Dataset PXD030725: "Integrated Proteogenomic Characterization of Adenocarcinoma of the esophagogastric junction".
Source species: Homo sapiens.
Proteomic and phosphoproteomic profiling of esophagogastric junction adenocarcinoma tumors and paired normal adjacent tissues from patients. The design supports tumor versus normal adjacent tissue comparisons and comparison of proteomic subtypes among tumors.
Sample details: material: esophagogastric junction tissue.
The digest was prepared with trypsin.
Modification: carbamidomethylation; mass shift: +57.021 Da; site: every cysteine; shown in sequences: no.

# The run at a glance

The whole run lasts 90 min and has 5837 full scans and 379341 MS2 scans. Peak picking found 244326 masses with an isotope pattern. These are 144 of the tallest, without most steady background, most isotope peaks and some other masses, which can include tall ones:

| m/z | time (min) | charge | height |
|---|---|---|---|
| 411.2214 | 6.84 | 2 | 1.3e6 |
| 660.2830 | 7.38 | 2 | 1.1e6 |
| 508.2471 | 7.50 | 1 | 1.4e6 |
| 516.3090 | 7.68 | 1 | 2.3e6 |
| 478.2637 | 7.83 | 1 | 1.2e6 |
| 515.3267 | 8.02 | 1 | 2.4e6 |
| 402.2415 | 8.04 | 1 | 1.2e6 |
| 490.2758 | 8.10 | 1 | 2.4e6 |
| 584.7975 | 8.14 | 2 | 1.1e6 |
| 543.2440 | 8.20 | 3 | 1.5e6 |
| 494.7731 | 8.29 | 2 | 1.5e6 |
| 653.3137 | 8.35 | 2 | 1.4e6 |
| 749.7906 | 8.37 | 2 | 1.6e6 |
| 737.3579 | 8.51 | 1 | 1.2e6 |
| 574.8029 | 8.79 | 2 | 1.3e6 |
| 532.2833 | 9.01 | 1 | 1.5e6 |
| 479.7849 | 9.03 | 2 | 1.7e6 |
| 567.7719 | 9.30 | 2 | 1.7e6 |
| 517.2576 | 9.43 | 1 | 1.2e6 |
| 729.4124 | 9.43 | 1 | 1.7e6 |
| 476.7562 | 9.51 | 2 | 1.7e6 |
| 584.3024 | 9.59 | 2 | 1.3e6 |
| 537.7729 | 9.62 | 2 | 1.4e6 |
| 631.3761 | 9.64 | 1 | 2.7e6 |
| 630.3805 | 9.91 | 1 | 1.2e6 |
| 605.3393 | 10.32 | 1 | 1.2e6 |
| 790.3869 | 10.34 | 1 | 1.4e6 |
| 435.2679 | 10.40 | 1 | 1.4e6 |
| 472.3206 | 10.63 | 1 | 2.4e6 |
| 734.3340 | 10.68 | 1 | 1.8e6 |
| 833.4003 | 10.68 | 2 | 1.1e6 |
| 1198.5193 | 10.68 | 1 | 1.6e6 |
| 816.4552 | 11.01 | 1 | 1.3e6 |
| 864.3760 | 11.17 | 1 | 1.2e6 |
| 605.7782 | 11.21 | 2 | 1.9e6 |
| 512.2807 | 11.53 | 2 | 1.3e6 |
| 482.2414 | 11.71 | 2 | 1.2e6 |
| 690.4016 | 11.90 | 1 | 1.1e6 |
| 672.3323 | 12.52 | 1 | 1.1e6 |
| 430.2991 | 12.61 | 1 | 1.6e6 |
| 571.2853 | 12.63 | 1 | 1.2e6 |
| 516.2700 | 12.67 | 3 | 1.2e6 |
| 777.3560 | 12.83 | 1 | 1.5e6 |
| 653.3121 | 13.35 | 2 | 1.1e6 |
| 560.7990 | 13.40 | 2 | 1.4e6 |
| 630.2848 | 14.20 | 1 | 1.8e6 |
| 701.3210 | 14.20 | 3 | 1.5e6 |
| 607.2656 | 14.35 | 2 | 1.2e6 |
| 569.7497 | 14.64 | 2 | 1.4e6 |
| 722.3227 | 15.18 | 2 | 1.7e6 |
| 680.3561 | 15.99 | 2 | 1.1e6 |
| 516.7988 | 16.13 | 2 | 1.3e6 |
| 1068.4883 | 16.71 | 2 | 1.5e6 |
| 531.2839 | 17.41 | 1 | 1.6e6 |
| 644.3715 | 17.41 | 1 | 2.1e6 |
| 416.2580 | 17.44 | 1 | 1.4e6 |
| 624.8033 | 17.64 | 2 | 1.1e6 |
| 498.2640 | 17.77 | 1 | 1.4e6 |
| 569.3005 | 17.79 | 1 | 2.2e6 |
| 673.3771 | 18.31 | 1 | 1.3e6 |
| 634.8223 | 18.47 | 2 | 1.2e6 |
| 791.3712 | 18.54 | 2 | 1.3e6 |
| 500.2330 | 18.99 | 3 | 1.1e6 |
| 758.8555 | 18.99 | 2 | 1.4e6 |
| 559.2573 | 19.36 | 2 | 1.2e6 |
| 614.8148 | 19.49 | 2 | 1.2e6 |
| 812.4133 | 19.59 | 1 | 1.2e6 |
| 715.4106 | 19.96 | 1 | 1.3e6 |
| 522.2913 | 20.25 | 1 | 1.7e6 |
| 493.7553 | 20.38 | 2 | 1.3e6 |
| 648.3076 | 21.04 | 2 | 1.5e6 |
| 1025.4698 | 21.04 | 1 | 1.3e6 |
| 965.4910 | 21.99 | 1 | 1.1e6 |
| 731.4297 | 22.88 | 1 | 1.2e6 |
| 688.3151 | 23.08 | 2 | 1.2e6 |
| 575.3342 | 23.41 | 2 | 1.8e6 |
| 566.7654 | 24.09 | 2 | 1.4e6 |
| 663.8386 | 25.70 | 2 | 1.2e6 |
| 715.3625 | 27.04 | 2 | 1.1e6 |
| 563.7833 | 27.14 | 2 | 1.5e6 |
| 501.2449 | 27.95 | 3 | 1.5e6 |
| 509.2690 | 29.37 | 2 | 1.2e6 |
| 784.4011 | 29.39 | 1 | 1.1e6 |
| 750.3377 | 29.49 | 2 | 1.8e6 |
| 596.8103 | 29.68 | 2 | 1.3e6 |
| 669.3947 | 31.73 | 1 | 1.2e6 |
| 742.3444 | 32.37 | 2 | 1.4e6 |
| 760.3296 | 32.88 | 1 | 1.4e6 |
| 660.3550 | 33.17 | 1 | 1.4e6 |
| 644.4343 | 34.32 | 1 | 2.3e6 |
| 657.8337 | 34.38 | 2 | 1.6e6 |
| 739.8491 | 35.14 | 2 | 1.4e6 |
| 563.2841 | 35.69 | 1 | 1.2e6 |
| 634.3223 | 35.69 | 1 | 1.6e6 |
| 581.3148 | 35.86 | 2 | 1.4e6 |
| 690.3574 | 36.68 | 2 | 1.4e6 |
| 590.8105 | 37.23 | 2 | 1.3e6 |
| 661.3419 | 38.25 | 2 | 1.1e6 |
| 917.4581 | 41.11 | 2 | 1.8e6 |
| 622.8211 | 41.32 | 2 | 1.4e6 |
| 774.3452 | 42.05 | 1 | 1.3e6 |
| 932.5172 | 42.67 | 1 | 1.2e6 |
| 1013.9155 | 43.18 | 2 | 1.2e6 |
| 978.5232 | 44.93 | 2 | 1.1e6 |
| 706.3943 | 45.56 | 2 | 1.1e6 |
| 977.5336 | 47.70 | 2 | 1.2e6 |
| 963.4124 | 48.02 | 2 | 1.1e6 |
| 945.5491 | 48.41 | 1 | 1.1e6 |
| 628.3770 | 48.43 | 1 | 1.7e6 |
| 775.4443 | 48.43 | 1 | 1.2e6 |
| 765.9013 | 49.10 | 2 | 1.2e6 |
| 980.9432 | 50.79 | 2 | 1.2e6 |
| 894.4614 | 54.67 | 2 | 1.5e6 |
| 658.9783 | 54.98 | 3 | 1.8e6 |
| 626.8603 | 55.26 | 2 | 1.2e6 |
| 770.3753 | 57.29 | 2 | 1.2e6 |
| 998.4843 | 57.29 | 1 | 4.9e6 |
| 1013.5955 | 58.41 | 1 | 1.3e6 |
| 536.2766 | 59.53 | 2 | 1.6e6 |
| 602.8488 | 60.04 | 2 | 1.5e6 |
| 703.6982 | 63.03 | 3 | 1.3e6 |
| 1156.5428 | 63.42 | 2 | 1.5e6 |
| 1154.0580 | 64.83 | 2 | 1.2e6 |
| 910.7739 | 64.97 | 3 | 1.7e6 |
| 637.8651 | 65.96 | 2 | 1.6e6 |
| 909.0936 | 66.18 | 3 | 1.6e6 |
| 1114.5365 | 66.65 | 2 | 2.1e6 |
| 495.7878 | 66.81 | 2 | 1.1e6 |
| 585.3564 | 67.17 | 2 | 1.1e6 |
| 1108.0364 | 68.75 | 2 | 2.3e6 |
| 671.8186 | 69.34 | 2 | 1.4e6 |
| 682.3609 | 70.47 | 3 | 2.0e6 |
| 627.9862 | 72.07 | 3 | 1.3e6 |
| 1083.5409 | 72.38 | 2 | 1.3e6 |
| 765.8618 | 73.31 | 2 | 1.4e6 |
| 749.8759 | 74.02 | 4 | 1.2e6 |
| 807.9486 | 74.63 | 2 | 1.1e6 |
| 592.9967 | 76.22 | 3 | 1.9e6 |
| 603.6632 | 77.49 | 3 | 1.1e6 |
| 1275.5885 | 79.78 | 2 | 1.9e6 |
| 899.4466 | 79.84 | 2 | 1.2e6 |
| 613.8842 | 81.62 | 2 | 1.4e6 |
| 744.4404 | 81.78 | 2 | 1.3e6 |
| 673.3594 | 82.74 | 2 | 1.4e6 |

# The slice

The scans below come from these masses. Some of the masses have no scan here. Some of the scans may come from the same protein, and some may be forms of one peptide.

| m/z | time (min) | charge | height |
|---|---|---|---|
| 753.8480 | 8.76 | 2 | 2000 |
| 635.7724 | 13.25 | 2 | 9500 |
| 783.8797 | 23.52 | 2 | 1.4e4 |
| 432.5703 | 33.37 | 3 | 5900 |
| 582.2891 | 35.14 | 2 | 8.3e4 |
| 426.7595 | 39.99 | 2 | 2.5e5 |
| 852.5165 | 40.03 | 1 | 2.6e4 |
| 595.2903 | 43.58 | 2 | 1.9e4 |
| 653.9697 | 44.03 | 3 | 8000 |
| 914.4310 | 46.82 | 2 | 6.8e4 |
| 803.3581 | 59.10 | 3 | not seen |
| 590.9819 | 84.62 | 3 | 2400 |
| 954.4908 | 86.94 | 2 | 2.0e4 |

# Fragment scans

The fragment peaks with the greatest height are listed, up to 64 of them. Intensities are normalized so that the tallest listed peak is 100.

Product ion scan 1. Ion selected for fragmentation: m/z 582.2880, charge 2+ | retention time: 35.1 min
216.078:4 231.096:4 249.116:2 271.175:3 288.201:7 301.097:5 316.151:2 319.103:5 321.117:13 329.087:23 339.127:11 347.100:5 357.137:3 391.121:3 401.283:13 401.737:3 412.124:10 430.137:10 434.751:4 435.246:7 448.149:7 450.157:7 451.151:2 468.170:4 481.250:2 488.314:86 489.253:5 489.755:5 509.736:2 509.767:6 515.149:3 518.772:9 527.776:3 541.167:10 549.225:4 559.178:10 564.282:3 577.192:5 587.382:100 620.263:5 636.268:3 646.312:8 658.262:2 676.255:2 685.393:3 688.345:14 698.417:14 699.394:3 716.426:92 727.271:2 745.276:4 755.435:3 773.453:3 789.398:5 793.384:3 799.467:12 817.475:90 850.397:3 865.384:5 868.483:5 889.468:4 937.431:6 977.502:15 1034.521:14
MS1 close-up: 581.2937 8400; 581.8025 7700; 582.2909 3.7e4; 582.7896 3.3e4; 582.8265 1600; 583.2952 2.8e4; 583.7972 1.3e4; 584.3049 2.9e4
Match: EGCTEVSLLR
P(correct): 0.99
From: Heterogeneous nuclear ribonucleoprotein U-like protein 2 (HNRNPUL2, Q1KMD3)
What each peak is:
288.201	y2
401.283	y3
488.314	y4
587.382	y5
716.426	y6
817.475	y7
977.502	y8
489.253	y8++
1034.521	y9
347.100	b3
448.149	b4
577.192	b5
676.255	b6
271.175	y2-NH3
698.417	y6-H2O
699.394	y6-NH3
799.467	y7-H2O
329.087	b3-H2O
430.137	b4-H2O
559.178	b5-H2O
745.276	b7-H2O
319.103	a3
231.096	internal-TE
489.755	y8++ isotope

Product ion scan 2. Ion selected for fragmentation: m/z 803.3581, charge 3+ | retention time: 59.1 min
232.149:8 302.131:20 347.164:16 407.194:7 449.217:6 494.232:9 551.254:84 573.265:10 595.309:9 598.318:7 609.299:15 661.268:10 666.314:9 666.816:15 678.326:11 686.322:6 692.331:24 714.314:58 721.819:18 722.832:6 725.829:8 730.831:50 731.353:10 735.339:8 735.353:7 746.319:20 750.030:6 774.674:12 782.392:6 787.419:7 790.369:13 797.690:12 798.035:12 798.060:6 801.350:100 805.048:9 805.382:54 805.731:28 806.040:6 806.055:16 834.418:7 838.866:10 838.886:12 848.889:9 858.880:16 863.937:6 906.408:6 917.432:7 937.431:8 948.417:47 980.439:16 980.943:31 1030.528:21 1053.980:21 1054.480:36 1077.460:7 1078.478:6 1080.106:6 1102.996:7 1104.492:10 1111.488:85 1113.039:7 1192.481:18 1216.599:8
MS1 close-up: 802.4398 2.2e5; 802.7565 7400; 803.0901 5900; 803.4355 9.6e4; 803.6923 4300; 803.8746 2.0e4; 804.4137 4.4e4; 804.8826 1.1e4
Match: SVDFSRPQLGEDEFSYGFDGR
P(correct): 0.99
From: Heterogeneous nuclear ribonucleoprotein U-like protein 2 (HNRNPUL2, Q1KMD3)
What each peak is:
347.164	y3
494.232	y4
551.254	y5
714.314	y6
801.350	y7
948.417	y8
1077.460	y9
1192.481	y10
661.268	y11++
746.319	y13++
858.880	y15++
980.439	y17++
1053.980	y18++
1111.488	y19++
302.131	b3
692.331	b6
917.432	b8
1030.528	b9
1216.599	b11
666.314	b12++
730.831	b13++
721.819	b13-H2O++
838.886	b15-H2O++
797.690	parent-NH3+++
980.943	y17++ isotope
1054.480	y18++ isotope

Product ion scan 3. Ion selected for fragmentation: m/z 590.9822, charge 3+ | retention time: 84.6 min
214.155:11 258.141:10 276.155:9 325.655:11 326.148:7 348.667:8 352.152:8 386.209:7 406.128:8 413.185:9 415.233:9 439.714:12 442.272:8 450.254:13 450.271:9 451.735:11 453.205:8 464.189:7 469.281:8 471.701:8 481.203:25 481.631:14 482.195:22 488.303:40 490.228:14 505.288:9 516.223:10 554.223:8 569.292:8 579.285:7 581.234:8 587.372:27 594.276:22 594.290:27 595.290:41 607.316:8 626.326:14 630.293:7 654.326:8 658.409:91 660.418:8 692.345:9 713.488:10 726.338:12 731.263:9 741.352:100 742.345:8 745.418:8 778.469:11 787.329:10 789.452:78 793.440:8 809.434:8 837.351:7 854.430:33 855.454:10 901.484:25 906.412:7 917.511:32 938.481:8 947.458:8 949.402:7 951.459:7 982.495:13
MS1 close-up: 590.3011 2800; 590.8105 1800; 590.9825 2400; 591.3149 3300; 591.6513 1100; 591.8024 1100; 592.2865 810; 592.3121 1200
Match: DVHELFLQMAVLVEK
P(correct): 0.99
From: Syntaxin-11 (STX11, O75558)
What each peak is:
276.155	y2
488.303	y4
587.372	y5
658.409	y6
789.452	y7
917.511	y8
481.203	b4
594.290	b5
741.352	b6
854.430	b7
982.495	b8
258.141	y2-H2O
450.254	y8-H2O++
453.205	a4
415.233	internal-MAVL

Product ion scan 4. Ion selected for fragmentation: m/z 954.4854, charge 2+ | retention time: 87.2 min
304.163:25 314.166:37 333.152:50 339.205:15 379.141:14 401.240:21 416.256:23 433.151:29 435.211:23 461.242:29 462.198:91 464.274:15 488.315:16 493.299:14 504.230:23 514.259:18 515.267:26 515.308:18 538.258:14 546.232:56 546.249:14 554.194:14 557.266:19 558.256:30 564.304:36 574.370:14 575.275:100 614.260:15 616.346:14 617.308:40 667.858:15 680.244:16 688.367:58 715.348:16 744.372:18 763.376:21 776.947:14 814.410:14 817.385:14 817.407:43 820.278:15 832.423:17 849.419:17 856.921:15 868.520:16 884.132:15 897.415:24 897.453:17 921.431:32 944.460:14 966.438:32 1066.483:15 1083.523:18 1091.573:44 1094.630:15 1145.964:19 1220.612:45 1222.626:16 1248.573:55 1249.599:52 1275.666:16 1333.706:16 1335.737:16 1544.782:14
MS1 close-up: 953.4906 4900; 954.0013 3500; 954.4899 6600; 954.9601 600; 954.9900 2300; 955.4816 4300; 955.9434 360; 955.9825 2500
Match: NFAEIIEADEVLLFER
P(correct): 0.99
From: Ras-related GTP-binding protein B (RRAGB, Q5VZM2)
What each peak is:
304.163	y2
564.304	y4
1091.573	y9
1220.612	y10
1333.706	y11
897.453	y15++
333.152	b3
462.198	b4
575.275	b5
688.367	b6
817.407	b7
557.266	b5-H2O
558.256	b5-NH3
461.242	internal-FAEI

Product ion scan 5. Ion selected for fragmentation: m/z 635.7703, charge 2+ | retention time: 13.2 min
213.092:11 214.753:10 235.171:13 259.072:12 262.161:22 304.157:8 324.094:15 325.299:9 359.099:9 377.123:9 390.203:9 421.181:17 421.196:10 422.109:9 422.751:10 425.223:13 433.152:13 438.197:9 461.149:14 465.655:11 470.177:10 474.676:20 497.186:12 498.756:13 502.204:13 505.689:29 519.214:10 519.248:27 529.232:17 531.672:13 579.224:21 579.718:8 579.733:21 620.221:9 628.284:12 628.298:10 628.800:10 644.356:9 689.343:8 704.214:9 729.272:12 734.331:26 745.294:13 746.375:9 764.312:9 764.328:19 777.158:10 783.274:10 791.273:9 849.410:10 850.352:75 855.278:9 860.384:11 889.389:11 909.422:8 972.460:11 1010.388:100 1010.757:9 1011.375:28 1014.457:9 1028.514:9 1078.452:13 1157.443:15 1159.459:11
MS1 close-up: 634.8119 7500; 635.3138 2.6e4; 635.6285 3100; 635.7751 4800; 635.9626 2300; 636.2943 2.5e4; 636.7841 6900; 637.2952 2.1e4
Match: IFCSEDEQSR
P(correct): 0.99
From: Growth factor receptor-bound protein 7 (GRB7, Q14451)
What each peak is:
390.203	y3
519.248	y4
850.352	y7
1010.388	y8
505.689	y8++
1157.443	y9
579.224	y9++
421.196	b3
745.294	y6-H2O
497.186	y8-NH3++
461.149	internal-SEDE

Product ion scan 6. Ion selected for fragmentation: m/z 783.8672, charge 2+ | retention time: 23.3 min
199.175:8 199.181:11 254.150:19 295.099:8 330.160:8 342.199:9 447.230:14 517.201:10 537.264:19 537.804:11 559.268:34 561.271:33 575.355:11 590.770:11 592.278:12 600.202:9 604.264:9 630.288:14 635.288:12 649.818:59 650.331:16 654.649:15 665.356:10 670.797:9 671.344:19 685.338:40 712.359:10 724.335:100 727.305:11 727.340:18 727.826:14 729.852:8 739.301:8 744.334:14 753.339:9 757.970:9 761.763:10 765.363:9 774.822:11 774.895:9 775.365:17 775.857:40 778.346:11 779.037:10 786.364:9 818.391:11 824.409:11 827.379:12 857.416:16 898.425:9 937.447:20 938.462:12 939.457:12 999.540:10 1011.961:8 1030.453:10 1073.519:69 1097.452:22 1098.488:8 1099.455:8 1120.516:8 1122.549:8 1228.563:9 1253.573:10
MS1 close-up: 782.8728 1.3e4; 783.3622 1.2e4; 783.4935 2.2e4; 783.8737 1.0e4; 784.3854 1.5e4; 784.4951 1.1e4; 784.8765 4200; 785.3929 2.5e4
Match: ILDQCNVYNSGQR
P(correct): 0.99
From: Heterogeneous nuclear ribonucleoprotein U-like protein 2 (HNRNPUL2, Q1KMD3)
What each peak is:
447.230	y4
561.271	y5
724.335	y6
937.447	y8
670.797	y11++
727.340	y12++
342.199	b3
630.288	b5
744.334	b6
1120.516	b9
604.264	y10-H2O++
727.305	b6-NH3
199.181	a2
775.365	parent-NH3++

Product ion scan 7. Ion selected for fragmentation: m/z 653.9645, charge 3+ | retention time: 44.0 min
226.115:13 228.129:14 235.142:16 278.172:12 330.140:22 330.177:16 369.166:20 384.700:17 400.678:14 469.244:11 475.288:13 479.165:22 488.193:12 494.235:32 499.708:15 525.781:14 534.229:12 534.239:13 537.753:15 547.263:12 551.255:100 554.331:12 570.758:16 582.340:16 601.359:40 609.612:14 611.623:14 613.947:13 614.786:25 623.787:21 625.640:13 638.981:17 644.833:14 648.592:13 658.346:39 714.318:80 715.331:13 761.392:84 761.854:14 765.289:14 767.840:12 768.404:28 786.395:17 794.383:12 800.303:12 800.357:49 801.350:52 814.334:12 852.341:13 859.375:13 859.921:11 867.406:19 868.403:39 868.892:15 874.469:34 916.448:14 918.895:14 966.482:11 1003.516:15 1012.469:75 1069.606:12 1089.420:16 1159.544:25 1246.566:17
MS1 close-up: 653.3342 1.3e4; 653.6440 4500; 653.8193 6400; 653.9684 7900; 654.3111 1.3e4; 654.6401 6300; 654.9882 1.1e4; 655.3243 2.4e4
Relative to scan 2, the neutral mass is about 448.18 Da lighter. Shared peaks include scan 2's y4, y5, y6 and y7. Shifted by that mass: scan 2's b8 to 469.244 (b4 here), b9 to 582.340 (b5 here), b11 to 768.404 (b7 here).
Match: SRPQLGEDEFSYGFDGR
P(correct): 0.99
From: Heterogeneous nuclear ribonucleoprotein U-like protein 2 (HNRNPUL2, Q1KMD3)
What each peak is:
494.235	y4
551.255	y5
714.318	y6
801.350	y7
469.244	b4
582.340	b5
768.404	b7
384.700	b7++
1012.469	b9
1159.544	b10
1246.566	b11
623.787	b11++
330.140	y3-NH3
534.229	y5-NH3
614.786	b11-H2O++

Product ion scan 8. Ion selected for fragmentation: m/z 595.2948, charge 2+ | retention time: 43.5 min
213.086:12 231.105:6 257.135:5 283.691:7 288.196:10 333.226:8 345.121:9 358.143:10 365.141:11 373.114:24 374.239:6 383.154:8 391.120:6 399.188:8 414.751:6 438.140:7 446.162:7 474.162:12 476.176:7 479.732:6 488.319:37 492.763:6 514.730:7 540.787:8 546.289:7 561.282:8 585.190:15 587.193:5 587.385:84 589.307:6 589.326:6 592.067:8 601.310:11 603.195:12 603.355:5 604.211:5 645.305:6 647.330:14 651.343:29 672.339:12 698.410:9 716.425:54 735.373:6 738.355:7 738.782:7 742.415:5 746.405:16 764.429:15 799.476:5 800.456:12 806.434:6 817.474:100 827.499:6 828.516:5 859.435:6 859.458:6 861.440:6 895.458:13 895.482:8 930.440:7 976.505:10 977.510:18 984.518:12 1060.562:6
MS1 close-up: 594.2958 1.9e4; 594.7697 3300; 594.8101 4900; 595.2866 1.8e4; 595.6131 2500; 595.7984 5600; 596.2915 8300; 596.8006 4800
Against scan 1, the neutral mass is about 26.01 Da heavier. The peaks in common include scan 1's y4, y5, y6, y7 and y8. Shifted by that mass: that scan's b3 to 373.114, b4 to 474.162.
Match: [Delta:H(2)C(2)]-EGCTEVSLLR
P(correct): 0.90
From: Heterogeneous nuclear ribonucleoprotein U-like protein 2 (HNRNPUL2, Q1KMD3)
What each peak is:
488.319	y4
587.385	y5
716.425	y6
817.474	y7
977.510	y8
213.086	b2
373.114	b3
474.162	b4
698.410	y6-H2O
800.456	y7-NH3
585.190	b5-H2O
345.121	a3

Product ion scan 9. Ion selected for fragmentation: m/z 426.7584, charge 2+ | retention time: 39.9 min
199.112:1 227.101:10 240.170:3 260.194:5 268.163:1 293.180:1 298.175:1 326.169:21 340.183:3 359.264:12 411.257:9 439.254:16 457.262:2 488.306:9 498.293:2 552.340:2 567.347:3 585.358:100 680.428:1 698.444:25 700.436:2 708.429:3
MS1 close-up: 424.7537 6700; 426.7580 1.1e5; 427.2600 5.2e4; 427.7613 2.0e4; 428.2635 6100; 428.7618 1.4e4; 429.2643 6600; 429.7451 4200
Match: KHMPVLK
P(correct): 0.85
Other contenders: other, 0.15
From: N-chimaerin (CHN1, P15882)
What each peak is:
260.194	y2
359.264	y3

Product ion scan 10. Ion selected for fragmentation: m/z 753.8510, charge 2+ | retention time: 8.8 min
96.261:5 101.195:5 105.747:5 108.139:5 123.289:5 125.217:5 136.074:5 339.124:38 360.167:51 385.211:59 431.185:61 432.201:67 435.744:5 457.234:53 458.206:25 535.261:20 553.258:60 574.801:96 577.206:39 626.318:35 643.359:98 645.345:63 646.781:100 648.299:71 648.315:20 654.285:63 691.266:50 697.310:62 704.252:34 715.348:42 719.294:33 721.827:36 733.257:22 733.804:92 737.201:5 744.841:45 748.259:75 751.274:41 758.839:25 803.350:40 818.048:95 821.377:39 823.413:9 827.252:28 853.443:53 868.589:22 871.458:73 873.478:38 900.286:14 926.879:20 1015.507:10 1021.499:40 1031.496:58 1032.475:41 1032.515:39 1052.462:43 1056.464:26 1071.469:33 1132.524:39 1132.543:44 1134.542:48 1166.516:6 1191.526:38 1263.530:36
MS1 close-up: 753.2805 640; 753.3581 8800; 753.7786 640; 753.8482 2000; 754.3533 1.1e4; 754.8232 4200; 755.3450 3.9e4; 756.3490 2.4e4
Match: ITCTCEVENRPK
P(correct): 0.99
From: N-chimaerin (CHN1, P15882)
What each peak is:
643.359	y5
871.458	y7
1031.496	y8
1132.543	y9
646.781	y10++
697.310	y11++
1263.530	b10
626.318	y5-NH3
853.443	y7-H2O
458.206	b4-H2O
744.841	parent-H2O++

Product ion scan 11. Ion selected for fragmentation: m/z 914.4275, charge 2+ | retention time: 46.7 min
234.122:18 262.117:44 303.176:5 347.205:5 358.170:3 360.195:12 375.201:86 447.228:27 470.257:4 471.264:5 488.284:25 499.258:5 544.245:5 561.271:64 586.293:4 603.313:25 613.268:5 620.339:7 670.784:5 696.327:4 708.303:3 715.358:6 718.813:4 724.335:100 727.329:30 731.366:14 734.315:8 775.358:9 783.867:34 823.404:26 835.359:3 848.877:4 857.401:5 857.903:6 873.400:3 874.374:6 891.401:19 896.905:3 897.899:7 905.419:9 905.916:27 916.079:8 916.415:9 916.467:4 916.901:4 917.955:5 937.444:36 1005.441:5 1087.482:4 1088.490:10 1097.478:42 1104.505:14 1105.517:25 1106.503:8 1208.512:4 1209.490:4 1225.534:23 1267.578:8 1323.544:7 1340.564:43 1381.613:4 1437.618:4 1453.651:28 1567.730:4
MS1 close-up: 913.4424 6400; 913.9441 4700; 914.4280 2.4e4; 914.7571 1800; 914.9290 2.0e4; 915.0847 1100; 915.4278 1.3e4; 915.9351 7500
Against scan 6, the neutral mass is about 261.12 Da heavier. Recurring here: scan 6's y4, y5, y6, y8, y11++ and y12++. Shifted by that mass: scan 6's b3 to 603.313 (b5 here), b5 to 891.401 (b7 here), b6 to 1005.441 (b8 here), b9 to 1381.613 (b11 here).
Match: NFILDQCNVYNSGQR
P(correct): 0.99
From: Heterogeneous nuclear ribonucleoprotein U-like protein 2 (HNRNPUL2, Q1KMD3)
What each peak is:
303.176	y2
360.195	y3
447.228	y4
561.271	y5
724.335	y6
823.404	y7
937.444	y8
1097.478	y9
1225.534	y10
613.268	y10++
1340.564	y11
670.784	y11++
1453.651	y12
727.329	y12++
783.867	y13++
857.401	y14++
262.117	b2
375.201	b3
488.284	b4
603.313	b5
731.366	b6
891.401	b7
1005.441	b8
1104.505	b9
1267.578	b10
1381.613	b11
544.245	y5-NH3
1208.512	y10-NH3
1323.544	y11-NH3
718.813	y12-NH3++
775.358	y13-NH3++
848.877	y14-NH3++
358.170	b3-NH3
471.264	b4-NH3
586.293	b5-NH3
873.400	b7-H2O
874.374	b7-NH3
1087.482	b9-NH3
234.122	a2
347.205	a3
905.419	parent-H2O++
905.916	parent-NH3++
470.257	internal-ILDQ
857.903	y14++ isotope

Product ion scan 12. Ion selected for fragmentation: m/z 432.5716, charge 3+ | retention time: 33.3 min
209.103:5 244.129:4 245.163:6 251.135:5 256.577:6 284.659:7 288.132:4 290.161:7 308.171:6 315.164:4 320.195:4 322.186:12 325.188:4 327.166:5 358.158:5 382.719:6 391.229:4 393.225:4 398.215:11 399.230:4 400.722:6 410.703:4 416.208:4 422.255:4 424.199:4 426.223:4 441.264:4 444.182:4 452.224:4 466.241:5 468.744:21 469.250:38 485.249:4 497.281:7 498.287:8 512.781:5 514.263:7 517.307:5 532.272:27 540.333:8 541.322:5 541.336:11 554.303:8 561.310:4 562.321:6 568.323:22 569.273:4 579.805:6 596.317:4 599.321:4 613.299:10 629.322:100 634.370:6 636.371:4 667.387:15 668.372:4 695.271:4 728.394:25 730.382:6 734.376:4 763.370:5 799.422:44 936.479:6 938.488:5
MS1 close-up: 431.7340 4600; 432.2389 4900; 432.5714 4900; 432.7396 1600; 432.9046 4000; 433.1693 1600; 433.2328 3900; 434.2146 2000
Match: VFIHAVPVEER
P(correct): 0.99
From: Heterogeneous nuclear ribonucleoprotein U-like protein 2 (HNRNPUL2, Q1KMD3)
What each peak is:
532.272	y4
629.322	y5
315.164	y5++
728.394	y6
799.422	y7
936.479	y8
468.744	y8++
497.281	b4
568.323	b5
284.659	b5++
667.387	b6
382.719	b7++
561.310	b10++
514.263	y4-H2O
325.188	b6-H2O++
209.103	internal-HA
308.171	internal-HAV
322.186	internal-IHA
358.158	internal-VEE
398.215	internal-FIH
469.250	internal-FIHA

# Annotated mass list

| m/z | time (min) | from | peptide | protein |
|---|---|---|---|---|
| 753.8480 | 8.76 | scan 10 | ITCTCEVENRPK | CHN1 |
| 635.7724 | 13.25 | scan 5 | IFCSEDEQSR | GRB7 |
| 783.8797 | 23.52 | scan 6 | ILDQCNVYNSGQR | HNRNPUL2 |
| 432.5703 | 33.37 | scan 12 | VFIHAVPVEER | HNRNPUL2 |
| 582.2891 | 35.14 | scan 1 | EGCTEVSLLR | HNRNPUL2 |
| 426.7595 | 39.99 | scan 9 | KHMPVLK | CHN1 |
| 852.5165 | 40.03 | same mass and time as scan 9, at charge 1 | KHMPVLK | CHN1 |
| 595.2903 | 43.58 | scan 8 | [Delta:H(2)C(2)]-EGCTEVSLLR | HNRNPUL2 |
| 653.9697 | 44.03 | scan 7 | SRPQLGEDEFSYGFDGR | HNRNPUL2 |
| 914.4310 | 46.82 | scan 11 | NFILDQCNVYNSGQR | HNRNPUL2 |
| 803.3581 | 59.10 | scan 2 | SVDFSRPQLGEDEFSYGFDGR | HNRNPUL2 |
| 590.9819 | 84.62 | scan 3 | DVHELFLQMAVLVEK | STX11 |
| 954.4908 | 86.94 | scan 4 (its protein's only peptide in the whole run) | NFAEIIEADEVLLFER | RRAGB (rests on one peptide) |

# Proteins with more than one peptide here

- Scans 1, 2, 6, 7, 8, 11 and 12: 6 peptides of Heterogeneous nuclear ribonucleoprotein U-like protein 2 (HNRNPUL2, Q1KMD3). These scans cover residues 306-315, 319-339, 429-439 and 532-546 of its 747 residues.
- Scans 9 and 10: 2 peptides of N-chimaerin (CHN1, P15882). These scans cover residues 33-44 and 159-165 of its 459 residues.